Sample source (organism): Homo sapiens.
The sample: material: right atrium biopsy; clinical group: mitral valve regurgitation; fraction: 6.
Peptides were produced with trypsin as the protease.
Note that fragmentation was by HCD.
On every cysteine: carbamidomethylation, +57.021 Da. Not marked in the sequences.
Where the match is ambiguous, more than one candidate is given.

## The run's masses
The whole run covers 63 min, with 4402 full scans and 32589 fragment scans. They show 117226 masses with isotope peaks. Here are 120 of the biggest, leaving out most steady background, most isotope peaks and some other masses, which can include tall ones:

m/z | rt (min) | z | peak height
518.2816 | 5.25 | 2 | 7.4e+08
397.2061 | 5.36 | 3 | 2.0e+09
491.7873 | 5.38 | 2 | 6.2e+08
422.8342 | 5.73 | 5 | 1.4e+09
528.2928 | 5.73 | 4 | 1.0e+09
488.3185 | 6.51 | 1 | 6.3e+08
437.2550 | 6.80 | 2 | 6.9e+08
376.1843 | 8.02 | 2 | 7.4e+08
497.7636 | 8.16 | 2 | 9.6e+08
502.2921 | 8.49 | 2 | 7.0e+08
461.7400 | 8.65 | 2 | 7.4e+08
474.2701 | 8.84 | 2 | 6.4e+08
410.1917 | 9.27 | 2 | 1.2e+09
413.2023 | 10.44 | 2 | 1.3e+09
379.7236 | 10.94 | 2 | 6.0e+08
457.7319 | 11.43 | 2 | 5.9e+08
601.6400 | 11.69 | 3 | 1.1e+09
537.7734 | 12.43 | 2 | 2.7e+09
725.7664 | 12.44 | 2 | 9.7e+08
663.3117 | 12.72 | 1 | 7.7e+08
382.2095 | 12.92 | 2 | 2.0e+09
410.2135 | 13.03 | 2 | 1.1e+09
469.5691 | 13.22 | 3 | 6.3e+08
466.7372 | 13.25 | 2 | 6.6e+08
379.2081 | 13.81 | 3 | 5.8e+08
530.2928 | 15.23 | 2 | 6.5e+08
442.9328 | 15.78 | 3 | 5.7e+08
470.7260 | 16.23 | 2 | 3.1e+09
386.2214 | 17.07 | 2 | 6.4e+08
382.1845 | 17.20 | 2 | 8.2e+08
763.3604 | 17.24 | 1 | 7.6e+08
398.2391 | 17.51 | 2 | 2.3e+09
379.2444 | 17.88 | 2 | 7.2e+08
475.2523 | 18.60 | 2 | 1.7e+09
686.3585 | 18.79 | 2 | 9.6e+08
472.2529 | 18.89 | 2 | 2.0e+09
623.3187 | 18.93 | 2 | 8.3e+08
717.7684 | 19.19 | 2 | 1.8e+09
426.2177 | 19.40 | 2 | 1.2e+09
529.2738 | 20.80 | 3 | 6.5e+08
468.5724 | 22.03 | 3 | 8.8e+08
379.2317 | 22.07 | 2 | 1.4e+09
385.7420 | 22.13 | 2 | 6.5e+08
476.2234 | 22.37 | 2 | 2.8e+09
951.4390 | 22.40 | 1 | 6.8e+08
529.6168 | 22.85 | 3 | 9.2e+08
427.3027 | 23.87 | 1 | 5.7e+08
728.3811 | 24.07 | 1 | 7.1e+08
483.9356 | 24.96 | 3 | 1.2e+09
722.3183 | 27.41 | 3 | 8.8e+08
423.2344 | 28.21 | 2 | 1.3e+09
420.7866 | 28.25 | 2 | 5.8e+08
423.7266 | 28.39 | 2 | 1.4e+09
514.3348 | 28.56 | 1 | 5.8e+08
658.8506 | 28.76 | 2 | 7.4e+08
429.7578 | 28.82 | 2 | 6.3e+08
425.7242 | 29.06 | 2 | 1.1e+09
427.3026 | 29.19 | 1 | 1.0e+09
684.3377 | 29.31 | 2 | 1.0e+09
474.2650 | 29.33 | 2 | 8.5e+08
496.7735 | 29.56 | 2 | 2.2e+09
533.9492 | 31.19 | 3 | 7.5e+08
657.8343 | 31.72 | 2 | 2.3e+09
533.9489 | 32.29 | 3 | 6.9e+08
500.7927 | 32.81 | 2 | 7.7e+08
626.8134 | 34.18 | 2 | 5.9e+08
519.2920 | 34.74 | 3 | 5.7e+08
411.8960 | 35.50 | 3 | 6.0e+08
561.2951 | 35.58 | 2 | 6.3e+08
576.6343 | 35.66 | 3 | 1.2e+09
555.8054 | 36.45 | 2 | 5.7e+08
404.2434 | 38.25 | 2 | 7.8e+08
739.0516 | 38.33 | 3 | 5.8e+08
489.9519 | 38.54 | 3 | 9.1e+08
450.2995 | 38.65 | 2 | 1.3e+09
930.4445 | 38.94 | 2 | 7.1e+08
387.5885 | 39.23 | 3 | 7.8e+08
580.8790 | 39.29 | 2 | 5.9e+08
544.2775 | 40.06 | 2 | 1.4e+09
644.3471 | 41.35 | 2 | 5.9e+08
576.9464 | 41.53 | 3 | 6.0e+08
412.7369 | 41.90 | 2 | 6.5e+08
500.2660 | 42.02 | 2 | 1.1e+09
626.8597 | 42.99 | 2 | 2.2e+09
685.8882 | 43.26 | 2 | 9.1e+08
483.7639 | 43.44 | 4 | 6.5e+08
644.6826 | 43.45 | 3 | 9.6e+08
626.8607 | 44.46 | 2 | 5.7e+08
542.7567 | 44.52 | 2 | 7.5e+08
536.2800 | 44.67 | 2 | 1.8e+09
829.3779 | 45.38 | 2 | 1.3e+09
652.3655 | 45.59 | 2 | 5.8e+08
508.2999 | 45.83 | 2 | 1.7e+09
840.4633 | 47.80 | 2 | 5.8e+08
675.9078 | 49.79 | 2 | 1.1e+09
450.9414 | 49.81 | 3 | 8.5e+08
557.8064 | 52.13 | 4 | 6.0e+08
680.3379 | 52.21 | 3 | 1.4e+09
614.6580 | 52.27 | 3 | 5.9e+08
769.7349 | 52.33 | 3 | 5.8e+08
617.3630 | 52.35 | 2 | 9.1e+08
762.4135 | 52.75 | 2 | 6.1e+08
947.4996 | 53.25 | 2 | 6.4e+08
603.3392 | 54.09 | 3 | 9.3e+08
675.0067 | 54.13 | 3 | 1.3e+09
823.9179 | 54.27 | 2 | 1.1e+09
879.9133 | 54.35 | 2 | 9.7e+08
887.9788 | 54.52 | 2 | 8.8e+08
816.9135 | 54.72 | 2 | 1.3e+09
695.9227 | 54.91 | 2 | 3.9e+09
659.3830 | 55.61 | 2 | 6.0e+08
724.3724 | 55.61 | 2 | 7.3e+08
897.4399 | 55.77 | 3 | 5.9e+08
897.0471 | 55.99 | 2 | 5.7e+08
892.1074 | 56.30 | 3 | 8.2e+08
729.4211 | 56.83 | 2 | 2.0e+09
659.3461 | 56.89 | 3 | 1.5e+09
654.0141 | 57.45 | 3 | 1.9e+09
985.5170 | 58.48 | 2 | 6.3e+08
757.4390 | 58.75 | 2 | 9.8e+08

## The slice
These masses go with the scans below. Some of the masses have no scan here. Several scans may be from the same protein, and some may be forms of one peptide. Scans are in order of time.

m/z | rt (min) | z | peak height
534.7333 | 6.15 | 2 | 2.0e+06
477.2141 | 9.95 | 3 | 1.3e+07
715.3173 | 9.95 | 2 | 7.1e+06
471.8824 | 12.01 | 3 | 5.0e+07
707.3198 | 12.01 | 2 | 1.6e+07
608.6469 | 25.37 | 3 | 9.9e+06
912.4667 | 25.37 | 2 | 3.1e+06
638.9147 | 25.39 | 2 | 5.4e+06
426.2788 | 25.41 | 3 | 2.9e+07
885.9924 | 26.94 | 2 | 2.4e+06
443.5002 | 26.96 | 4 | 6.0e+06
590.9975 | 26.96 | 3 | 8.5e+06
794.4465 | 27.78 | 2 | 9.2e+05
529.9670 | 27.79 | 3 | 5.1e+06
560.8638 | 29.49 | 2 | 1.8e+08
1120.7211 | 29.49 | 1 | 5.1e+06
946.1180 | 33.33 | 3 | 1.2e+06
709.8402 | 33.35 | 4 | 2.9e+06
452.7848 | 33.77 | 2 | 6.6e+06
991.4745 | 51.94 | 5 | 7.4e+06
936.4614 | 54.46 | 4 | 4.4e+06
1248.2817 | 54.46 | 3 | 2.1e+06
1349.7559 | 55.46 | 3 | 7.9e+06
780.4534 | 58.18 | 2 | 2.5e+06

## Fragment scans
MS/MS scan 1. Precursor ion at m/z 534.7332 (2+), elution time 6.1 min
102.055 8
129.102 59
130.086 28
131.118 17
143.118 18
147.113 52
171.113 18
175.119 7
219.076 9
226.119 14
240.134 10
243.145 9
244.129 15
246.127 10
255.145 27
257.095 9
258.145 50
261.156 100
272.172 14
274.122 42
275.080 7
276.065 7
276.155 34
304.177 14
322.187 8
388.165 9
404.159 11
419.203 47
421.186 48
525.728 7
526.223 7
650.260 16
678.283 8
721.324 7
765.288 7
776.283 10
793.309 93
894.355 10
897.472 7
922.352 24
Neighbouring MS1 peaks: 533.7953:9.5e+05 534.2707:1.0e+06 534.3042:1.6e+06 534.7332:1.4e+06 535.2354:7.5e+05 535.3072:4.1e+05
Peptide: RFN[+0.9840]DGSDEK
P(correct): 99%
Runners-up: none close
Interpreted peaks: b7 (793.309) | y1-H2O (129.102) | y1 (147.113) | y2-H2O (258.145) | b3 (419.203) | y2 (276.155) | y1-NH3 (130.086) | b8 (922.352) | y6 (650.260) | b2 (304.177) | b7-NH3 (776.283) | a8 (894.355) | b6 (678.283) | imm(E) (102.055) | y7 (765.288) | p-H2O 2+ (525.728) | p-NH3 2+ (526.223)

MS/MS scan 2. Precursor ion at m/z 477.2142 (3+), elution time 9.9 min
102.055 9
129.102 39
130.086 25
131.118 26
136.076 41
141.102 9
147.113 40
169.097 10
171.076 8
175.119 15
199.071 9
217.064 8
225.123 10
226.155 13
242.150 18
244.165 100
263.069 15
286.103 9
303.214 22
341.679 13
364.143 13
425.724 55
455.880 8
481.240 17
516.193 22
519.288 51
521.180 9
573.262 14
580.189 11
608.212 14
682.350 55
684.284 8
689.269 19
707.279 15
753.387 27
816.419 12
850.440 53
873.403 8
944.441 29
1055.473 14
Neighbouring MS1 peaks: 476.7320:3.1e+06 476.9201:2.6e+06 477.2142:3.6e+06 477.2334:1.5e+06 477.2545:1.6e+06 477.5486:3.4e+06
Peptide: M[+15.9949]DSTEPAYSEKR
P(correct): 99%
Runners-up: none close
Interpreted peaks: y5 (682.350) | y7 2+ (425.724) | y7 (850.440) | y4 (519.288) | imm(Y) (136.076) | y6 (753.387) | y2 (303.214) | b5-CH4SO (516.193) | y8-H2O 2+ (481.240) | y1 (175.119) | b2 (263.069) | y5 2+ (341.679) | b5 (580.189) | int(PA) (169.097) | imm(E) (102.055) | b2-CH4SO (199.071) | int(PA-CO) (141.102) | b3-CH4SO (286.103) | p-CH4SO 3+ (455.880) | b7-CH4SO (684.284)

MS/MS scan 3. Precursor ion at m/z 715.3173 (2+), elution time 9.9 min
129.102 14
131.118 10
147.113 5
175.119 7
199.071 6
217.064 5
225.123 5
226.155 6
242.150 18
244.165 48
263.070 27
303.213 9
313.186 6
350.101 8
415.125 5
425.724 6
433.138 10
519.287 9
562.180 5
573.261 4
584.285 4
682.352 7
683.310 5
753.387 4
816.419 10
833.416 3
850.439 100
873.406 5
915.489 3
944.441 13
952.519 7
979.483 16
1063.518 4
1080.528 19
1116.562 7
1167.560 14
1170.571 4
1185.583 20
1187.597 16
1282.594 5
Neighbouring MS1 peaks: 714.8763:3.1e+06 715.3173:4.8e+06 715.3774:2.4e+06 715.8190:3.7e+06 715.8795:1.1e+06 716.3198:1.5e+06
Same neutral mass as scan 2, in a different charge state and at about the same time. The peaks in common include that scan's b2, y1, y2, y4, y5, y6, y7 and y7 2+.
Peptide: M[+15.9949]DSTEPAYSEKR
P(correct): 99%
Runners-up: none close
Interpreted peaks: y7 (850.439) | b2 (263.070) | y9 (1080.528) | y8 (979.483) | y10 (1167.560) | b4-H2O (433.138) | y2 (303.213) | y4 (519.287) | b3 (350.101) | y5 (682.352) | y1 (175.119) | y7 2+ (425.724) | b2-CH4SO (199.071) | y11 (1282.594) | b5-H2O (562.180) | y6 (753.387) | y10 2+ (584.285) | y7-NH3 (833.416)

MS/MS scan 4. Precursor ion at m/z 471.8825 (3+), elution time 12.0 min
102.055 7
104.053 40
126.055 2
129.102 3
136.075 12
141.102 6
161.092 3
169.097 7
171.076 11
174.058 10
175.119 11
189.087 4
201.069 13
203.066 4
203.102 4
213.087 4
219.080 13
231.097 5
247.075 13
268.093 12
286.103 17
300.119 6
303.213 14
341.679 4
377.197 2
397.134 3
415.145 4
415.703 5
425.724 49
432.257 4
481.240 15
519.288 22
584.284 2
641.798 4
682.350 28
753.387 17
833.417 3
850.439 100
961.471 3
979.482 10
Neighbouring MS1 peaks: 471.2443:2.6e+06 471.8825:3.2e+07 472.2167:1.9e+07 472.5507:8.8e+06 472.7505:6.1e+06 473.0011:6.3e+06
Against scan 3, the neutral mass is about 15.99 Da lighter. The peaks in common include scan 3's y2, y4, y5, y6, y7, y7 2+, y8 and y10 2+. Shifted by that mass: that scan's b2 to 247.075.
Peptide: MDSTEPAYSEKR
P(correct): 99%
Runners-up: none close
Interpreted peaks: y7 (850.439) | y7 2+ (425.724) | imm(M) (104.053) | y5 (682.350) | y4 (519.288) | y6 (753.387) | y8-H2O 2+ (481.240) | y2 (303.213) | a2 (219.080) | b2 (247.075) | imm(Y) (136.075) | int(ST-H2O) (171.076) | y1 (175.119) | y8 (979.482) | int(PA) (169.097) | imm(E) (102.055) | int(PA-CO) (141.102) | int(TE) (231.097) | int(ST) (189.087) | int(TE-H2O) (213.087) | int(TE-CO) (203.102) | y3 (432.257) | y5 2+ (341.679) | int(DS) (203.066) | y11 2+ (641.798) | y7-NH3 (833.417) | int(ST-CO) (161.092) | y8-H2O (961.471) | y10 2+ (584.284) | y6 2+ (377.197)

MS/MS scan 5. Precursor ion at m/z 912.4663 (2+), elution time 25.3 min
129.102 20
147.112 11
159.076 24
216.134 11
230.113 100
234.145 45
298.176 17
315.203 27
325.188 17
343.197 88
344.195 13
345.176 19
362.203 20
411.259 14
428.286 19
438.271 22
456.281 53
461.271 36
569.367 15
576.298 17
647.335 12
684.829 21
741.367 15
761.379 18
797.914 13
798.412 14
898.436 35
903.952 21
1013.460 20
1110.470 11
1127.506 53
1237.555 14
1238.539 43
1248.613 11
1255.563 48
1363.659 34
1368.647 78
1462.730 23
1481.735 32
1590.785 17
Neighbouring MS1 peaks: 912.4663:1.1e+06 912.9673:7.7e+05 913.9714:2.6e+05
Peptide: SAALLLQNDHNADVQSK
P(correct): 99%
Runners-up: none close
Interpreted peaks: b3 (230.113) | b4 (343.197) | y12 (1368.647) | b5 (456.281) | y10 (1127.506) | y11 (1255.563) | y2 (234.145) | y11-NH3 (1238.539) | y4 (461.271) | y8 (898.436) | b13 (1363.659) | y13 (1481.735) | a4 (315.203) | b2 (159.076) | b14 (1462.730) | b5-H2O (438.271) | p-NH3 2+ (903.952) | y12 2+ (684.829) | y1-H2O (129.102) | y3 (362.203) | y9 (1013.460) | a5 (428.286) | y3-NH3 (345.176) | y7 (761.379) | b4-H2O (325.188) | y5 (576.298) | b15 (1590.785) | b6 (569.367) | y13 2+ (741.367) | y11-H2O (1237.555) | y14 2+ iso1 (798.412) | y3-H2O (344.195) | y14 2+ (797.914) | y6 (647.335) | y1 (147.112) | y10-NH3 (1110.470) | y2-H2O (216.134)

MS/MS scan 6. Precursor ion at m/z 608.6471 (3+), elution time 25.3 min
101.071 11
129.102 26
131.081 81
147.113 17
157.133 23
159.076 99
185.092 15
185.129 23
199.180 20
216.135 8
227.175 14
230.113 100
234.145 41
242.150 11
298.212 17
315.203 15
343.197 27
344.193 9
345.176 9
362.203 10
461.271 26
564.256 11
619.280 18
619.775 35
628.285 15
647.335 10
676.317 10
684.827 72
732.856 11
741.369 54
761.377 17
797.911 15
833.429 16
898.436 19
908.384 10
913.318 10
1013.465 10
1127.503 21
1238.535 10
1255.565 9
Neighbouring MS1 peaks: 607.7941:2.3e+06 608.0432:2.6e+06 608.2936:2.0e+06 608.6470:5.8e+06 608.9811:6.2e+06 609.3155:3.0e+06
Same neutral mass as scan 5, in a different charge state and at about the same time. Shared peaks include scan 5's y7, y8, y9, y10, y11, y12 2+, y13 2+ and y14 2+.
Peptide: SAALLLQNDHNADVQSK
P(correct): 99%
Runners-up: none close
Interpreted peaks: b3 (230.113) | b2 (159.076) | a2 (131.081) | y12 2+ (684.827) | y13 2+ (741.369) | y2 (234.145) | y11-NH3 2+ (619.775) | b4 (343.197) | y4 (461.271) | y1-H2O (129.102) | int(AL-CO) (157.133) | int(AL) (185.129) | y10 (1127.503) | int(LL-CO) (199.180) | y8 (898.436) | y11-H2O 2+ (619.280) | y1 (147.113) | int(ALL) (298.212) | y7 (761.377) | y15 2+ (833.429) | y11 2+ (628.285) | y14 2+ (797.911) | a4 (315.203) | int(LL) (227.175) | imm(Q) (101.071) | y10 2+ (564.256) | int(LQ) (242.150) | y13-NH3 2+ (732.856) | y3 (362.203) | y9 (1013.465) | y12-NH3 2+ (676.317) | y6 (647.335) | y11-NH3 (1238.535) | y3-NH3 (345.176) | y3-H2O (344.193) | y11 (1255.565) | y2-H2O (216.135)

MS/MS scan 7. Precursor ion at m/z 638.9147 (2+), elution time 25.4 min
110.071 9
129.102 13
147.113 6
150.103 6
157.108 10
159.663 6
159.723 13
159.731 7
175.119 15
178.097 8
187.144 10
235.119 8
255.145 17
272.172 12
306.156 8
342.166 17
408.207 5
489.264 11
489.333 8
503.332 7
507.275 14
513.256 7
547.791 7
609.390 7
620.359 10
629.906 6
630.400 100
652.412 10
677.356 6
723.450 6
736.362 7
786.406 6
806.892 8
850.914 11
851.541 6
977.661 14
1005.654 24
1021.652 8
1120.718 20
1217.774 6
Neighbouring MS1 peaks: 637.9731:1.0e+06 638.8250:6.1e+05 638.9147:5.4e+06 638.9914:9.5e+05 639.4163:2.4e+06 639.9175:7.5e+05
Peptide: RVGLKAPGIIPR
P(correct): 99%
Runners-up: none close
Interpreted peaks: p-NH3 2+ (630.400) | b10 (1005.654) | y11 (1120.718) | y2-NH3 (255.145) | y1 (175.119) | a10 (977.661) | y2 (272.172) | y6 (652.412) | y1-H2O (157.108) | y10 (1021.652) | b10 2+ (503.332) | y7 (723.450) | y8 (851.541) | p-H2O 2+ (629.906)

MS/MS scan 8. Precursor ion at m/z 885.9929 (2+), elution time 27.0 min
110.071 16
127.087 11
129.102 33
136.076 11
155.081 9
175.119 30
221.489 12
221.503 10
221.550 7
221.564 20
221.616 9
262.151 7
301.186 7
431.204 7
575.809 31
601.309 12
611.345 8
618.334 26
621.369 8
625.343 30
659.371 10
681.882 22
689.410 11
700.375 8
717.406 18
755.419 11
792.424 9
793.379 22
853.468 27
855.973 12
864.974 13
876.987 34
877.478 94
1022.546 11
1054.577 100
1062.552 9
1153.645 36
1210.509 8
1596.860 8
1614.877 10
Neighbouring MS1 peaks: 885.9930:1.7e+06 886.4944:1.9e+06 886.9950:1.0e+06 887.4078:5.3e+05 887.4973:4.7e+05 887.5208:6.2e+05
Peptide: VAYQRVPAHQVLFSR
P(correct): 99%
Runners-up: none close
Interpreted peaks: y9 (1054.577) | p-NH3 2+ (877.478) | y10 (1153.645) | p-H2O 2+ (876.987) | b10 2+ (575.809) | y1 (175.119) | b11 2+ (625.343) | b5 (618.334) | b12 2+ (681.882) | b6 (717.406) | imm(H) (110.071) | b5-NH3 (601.309) | imm(Y) (136.076) | b13 2+ (755.419) | a6 (689.410) | b9 (1022.546) | y13-NH3 2+ (792.424) | b6-NH3 (700.375) | b14 (1596.860) | y5 (621.369) | y2 (262.151)

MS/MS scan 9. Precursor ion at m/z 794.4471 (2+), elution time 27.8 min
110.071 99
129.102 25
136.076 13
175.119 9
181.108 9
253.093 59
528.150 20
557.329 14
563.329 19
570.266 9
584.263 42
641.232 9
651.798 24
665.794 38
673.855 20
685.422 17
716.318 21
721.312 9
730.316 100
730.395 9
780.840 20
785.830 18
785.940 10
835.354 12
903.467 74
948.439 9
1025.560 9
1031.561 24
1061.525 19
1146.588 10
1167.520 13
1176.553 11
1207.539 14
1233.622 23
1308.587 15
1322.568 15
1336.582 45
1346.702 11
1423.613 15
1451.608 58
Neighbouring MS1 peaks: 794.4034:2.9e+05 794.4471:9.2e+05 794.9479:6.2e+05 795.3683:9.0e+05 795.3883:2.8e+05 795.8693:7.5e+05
Peptide: KLLSDKPQDFQIR
P(correct): 99%
Runners-up: none close
Interpreted peaks: y7 (903.467) | y8 (1031.561) | y10 (1233.622) | y11 2+ (673.855) | y4 (563.329) | b6 (685.422) | b5 (557.329) | y11 (1346.702) | y9 (1146.588) | y12 2+ (730.395) | y1 (175.119) | b9 (1025.560)

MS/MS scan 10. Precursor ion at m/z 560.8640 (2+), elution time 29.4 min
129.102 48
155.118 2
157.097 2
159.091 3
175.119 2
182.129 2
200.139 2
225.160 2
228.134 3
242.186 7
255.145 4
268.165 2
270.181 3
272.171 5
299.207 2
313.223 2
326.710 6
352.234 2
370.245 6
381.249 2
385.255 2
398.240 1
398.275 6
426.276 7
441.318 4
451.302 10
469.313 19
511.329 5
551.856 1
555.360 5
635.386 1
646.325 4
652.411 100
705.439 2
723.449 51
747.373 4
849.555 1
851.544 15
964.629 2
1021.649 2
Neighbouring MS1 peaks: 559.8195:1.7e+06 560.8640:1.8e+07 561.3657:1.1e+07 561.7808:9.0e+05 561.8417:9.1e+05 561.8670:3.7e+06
Compared with scan 7, this peptide measures about 156.10 Da lighter. Shared peaks include scan 7's y1, y2, y6, y7, y8 and y10. Shifted by that mass: that scan's b10 to 849.555 (b9 here), y11 to 964.629 (y9 here).
Peptide: VGLKAPGIIPR
P(correct): 99%
Runners-up: none close
Interpreted peaks: y6 (652.411) | y7 (723.449) | a2 (129.102) | b5 (469.313) | y8 (851.544) | b5-H2O (451.302) | a3 (242.186) | y8 2+ (426.276) | y6 2+ (326.710) | b4 (398.275) | int(GLKA) (370.245) | y10 2+ (511.329) | y2 (272.171) | y5 (555.360) | y2-NH3 (255.145) | a5 (441.318) | b3 (270.181) | int(GLK) (299.207) | b2 (157.097) | y3 (385.255) | y1 (175.119) | int(PGI) (268.165) | int(LKA) (313.223) | y10 (1021.649) | int(KA) (200.139) | y9 (964.629) | b4-NH3 (381.249) | b9 (849.555) | y6-NH3 (635.386) | p-H2O 2+ (551.856)

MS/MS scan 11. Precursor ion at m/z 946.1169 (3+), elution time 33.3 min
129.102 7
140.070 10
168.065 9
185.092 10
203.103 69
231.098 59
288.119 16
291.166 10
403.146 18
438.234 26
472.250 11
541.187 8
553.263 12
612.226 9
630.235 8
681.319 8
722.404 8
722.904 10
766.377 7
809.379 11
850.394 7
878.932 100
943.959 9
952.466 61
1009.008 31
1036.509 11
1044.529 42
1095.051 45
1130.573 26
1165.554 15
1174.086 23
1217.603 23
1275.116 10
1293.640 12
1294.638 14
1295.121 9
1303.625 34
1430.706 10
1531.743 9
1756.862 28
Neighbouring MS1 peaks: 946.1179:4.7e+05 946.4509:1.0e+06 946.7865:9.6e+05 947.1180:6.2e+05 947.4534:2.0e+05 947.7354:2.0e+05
Peptide: TEGDSSATALFPQTHKEQVQQDFSGK
P(correct): 99%
Runners-up: none close
Interpreted peaks: y15 2+ (878.932) | a2 (203.103) | y16 2+ (952.466) | b2 (231.098) | y19 2+ (1095.051) | y18 2+ (1044.529) | y24 2+ (1303.625) | y17 2+ (1009.008) | y15 (1756.862) | y20 2+ (1130.573) | y4 (438.234) | y21 2+ (1174.086) | y22 2+ (1217.603) | b4 (403.146) | b3 (288.119) | y10 (1165.554) | y11 iso1 (1294.638) | y5 (553.263) | y11 (1293.640) | y7 (809.379) | y9 (1036.509) | y3 (291.166) | y12 (1430.706) | y23 2+ (1275.116) | y24-NH3 2+ (1295.121) | y13 (1531.743) | y16-NH3 2+ (943.959) | y6 (681.319) | b7-H2O (630.235) | y13 2+ (766.377) | y1-H2O (129.102)

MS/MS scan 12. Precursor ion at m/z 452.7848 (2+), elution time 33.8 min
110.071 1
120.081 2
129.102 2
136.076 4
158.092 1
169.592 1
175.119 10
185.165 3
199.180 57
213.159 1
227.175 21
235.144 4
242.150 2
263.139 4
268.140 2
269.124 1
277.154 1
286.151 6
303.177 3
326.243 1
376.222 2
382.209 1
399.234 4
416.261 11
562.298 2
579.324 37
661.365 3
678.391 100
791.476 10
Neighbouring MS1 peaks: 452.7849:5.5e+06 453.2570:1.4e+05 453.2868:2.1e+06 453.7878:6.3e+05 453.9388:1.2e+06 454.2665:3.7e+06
Peptide: LIVYLQR
P(correct): 99%
Runners-up: none close
Interpreted peaks: y5 (678.391) | a2 (199.180) | y4 (579.324) | b2 (227.175) | y3 (416.261) | y6 (791.476) | y1 (175.119) | y2-NH3 (286.151) | imm(Y) (136.076) | int(VY) (263.139) | int(VY-CO) (235.144) | y3-NH3 (399.234) | y2 (303.177) | y5-NH3 (661.365) | int(IV-CO) (185.165) | int(LQ) (242.150) | y4-NH3 (562.298) | int(IVY) (376.222) | b3 (326.243) | y1-NH3 (158.092) | int(IV) (213.159) | int(YL) (277.154)

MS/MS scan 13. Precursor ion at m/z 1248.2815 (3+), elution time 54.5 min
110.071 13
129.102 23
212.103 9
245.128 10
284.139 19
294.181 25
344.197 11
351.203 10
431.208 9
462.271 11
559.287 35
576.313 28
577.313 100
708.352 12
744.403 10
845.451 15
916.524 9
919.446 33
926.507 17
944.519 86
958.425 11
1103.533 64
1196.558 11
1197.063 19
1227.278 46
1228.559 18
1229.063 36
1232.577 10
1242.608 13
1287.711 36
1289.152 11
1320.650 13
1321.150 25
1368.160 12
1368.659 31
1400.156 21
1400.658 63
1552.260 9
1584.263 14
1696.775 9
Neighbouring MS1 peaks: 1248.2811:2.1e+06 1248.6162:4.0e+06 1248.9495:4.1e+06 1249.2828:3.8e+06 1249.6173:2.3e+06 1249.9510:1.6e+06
Peptide: KIGYNPATVPFVPISGWHGDNM[+15.9949]LEPSPNMPWFK
P(correct): 90%
Runners-up: none close
Interpreted peaks: y4 (577.313) | b9 (944.519) | y9 (1103.533) | y24 2+ iso1 (1400.658) | y21 2+ iso1 (1229.063) | b12 (1287.711) | b5-NH3 (559.287) | y7 (919.446) | y24-CH4SO 2+ iso1 (1368.659) | b5 (576.313) | b24 2+ iso1 (1321.150) | y2 (294.181) | y1-H2O (129.102) | y24 2+ (1400.156) | y21-CH4SO 2+ iso1 (1197.063) | int(PW) (284.139) | y21 2+ (1228.559) | b9-H2O (926.507) | b8 (845.451) | y28 2+ (1584.263) | b24 2+ (1320.650) | p-NH3 3+ (1242.608) | imm(H) (110.071) | y24-CH4SO 2+ (1368.160) | y5 (708.352) | int(VPF) (344.197) | b4 (462.271) | y21-CH4SO 2+ (1196.558) | y16 2+ (958.425) | b7 (744.403) | int(PF) (245.128) | y10 (1232.577) | int(NP) (212.103) | y28-CH4SO 2+ (1552.260) | int(PWF) (431.208) | a9 (916.524)

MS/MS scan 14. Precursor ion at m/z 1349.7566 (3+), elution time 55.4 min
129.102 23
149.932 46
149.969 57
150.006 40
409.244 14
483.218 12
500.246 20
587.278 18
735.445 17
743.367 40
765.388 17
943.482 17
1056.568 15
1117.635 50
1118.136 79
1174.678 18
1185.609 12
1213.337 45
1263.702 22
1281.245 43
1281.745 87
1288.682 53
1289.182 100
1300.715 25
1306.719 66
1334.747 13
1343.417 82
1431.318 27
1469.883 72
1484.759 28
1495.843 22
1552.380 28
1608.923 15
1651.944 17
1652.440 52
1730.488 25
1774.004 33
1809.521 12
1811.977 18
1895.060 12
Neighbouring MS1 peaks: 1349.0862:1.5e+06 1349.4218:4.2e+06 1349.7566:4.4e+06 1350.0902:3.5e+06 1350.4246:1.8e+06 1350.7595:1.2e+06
Peptide: KEGNASGVSLLEALDTILPPTRPTDKPLRLPLQDVYK via the M+2 peak
P(correct): 80%
Runners-up: KEGNASGVSLLEALDTILPPTRPTDKPLRLPLQ[+0.9840]DVYK via the M+1 peak (10%)
Interpreted peaks (top candidate): b25 2+ iso1 (1289.182) | y22 2+ iso1 (1281.745) | p-NH3 3+ (1343.417) | y19 2+ iso1 (1118.136) | y12 (1469.883) | b25 2+ (1288.682) | y29 2+ iso1 (1652.440) | y19 2+ (1117.635) | y22 2+ (1281.245) | b8 (743.367) | b15 (1484.759) | y1-H2O (129.102) | b5 (500.246) | b6 (587.278) | b18 (1811.977) | y12 2+ (735.445) | y29 2+ (1651.944) | b10 (943.482) | b11 (1056.568) | y3 (409.244) | b12 (1185.609) | b5-NH3 (483.218)

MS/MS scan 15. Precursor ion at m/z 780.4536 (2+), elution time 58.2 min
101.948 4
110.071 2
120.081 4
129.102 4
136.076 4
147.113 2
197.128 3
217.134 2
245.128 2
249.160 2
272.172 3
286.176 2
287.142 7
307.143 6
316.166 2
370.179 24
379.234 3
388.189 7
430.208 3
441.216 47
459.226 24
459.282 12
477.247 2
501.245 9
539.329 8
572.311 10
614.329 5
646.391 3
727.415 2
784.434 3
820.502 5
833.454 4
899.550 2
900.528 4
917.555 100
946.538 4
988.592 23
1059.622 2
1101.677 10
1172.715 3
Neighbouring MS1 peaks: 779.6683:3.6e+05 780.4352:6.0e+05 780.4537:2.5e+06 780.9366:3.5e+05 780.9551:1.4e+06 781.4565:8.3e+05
Peptide: [+42.0106]-MLTALAPPALPGIPR
P(correct): 99%
Runners-up: none close
Interpreted peaks: y9 (917.555) | b4-H2O (441.216) | b3-H2O (370.179) | b4 (459.226) | y10 (988.592) | y9 2+ (459.282) | y11 (1101.677) | b5 (572.311) | y5 (539.329) | b3 (388.189) | b2 (287.142) | y8 (820.502) | y9-NH3 (900.528) | y12 (1172.715) | int(LAPP) (379.234) | y2 (272.172) | int(LTA) (286.176)

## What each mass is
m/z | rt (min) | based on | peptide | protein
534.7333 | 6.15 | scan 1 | RFN[+0.9840]DGSDEK | ATP5F1A
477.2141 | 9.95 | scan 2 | M[+15.9949]DSTEPAYSEKR | EEF1A2
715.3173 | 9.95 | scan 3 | M[+15.9949]DSTEPAYSEKR | EEF1A2
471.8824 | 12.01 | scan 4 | MDSTEPAYSEKR | EEF1A2
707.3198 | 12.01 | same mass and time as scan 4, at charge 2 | MDSTEPAYSEKR | EEF1A2
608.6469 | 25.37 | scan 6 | SAALLLQNDHNADVQSK | ANK2
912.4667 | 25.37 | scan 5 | SAALLLQNDHNADVQSK | ANK2
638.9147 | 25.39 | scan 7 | RVGLKAPGIIPR | ATP5F1A
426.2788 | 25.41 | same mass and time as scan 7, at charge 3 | RVGLKAPGIIPR | ATP5F1A
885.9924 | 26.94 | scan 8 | VAYQRVPAHQVLFSR | DYSF
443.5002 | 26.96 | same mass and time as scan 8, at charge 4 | VAYQRVPAHQVLFSR | DYSF
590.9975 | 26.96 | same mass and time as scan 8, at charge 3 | VAYQRVPAHQVLFSR | DYSF
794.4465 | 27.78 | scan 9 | KLLSDKPQDFQIR | DYSF
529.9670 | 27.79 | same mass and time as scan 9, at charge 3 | KLLSDKPQDFQIR | DYSF
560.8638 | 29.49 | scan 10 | VGLKAPGIIPR | ATP5F1A
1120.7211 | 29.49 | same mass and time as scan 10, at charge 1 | VGLKAPGIIPR | ATP5F1A
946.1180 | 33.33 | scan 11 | TEGDSSATALFPQTHKEQVQQDFSGK | ANK2
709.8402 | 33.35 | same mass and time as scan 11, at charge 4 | TEGDSSATALFPQTHKEQVQQDFSGK | ANK2
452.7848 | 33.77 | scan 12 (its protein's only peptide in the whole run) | LIVYLQR | THTPA (rests on one peptide)
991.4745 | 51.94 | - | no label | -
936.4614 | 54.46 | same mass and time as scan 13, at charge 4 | KIGYNPATVPFVPISGWHGDNM[+15.9949]LEPSPNMPWFK | EEF1A2
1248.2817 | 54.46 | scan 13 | KIGYNPATVPFVPISGWHGDNM[+15.9949]LEPSPNMPWFK | EEF1A2
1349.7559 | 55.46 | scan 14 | KEGNASGVSLLEALDTILPPTRPTDKPLRLPLQDVYK via the M+2 peak (uncertain) | EEF1A2
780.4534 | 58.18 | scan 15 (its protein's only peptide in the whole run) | [+42.0106]-MLTALAPPALPGIPR | PROB1 (rests on one peptide)

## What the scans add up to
- Scans 1, 7 and 10: 3 peptides of ATP synthase F(1) complex subunit alpha, mitochondrial (ATP5F1A, P25705). These scans cover residues 171-182 and 231-239 of its 553 residues.
- Scans 2, 3, 4, 13 and 14: 3 peptides of Elongation factor 1-alpha 2 (EEF1A2, Q05639). These scans cover residues 155-166, 180-212 and 219-255 of its 463 residues.
- Scans 5, 6 and 11: 2 peptides of Ankyrin-2 (ANK2, Q01484). These scans cover residues 207-223 and 3731-3756 of its 3957 residues.
- Scans 8 and 9: 2 peptides of Dysferlin (DYSF, O75923). These scans cover residues 211-223 and 804-818 of its 2080 residues.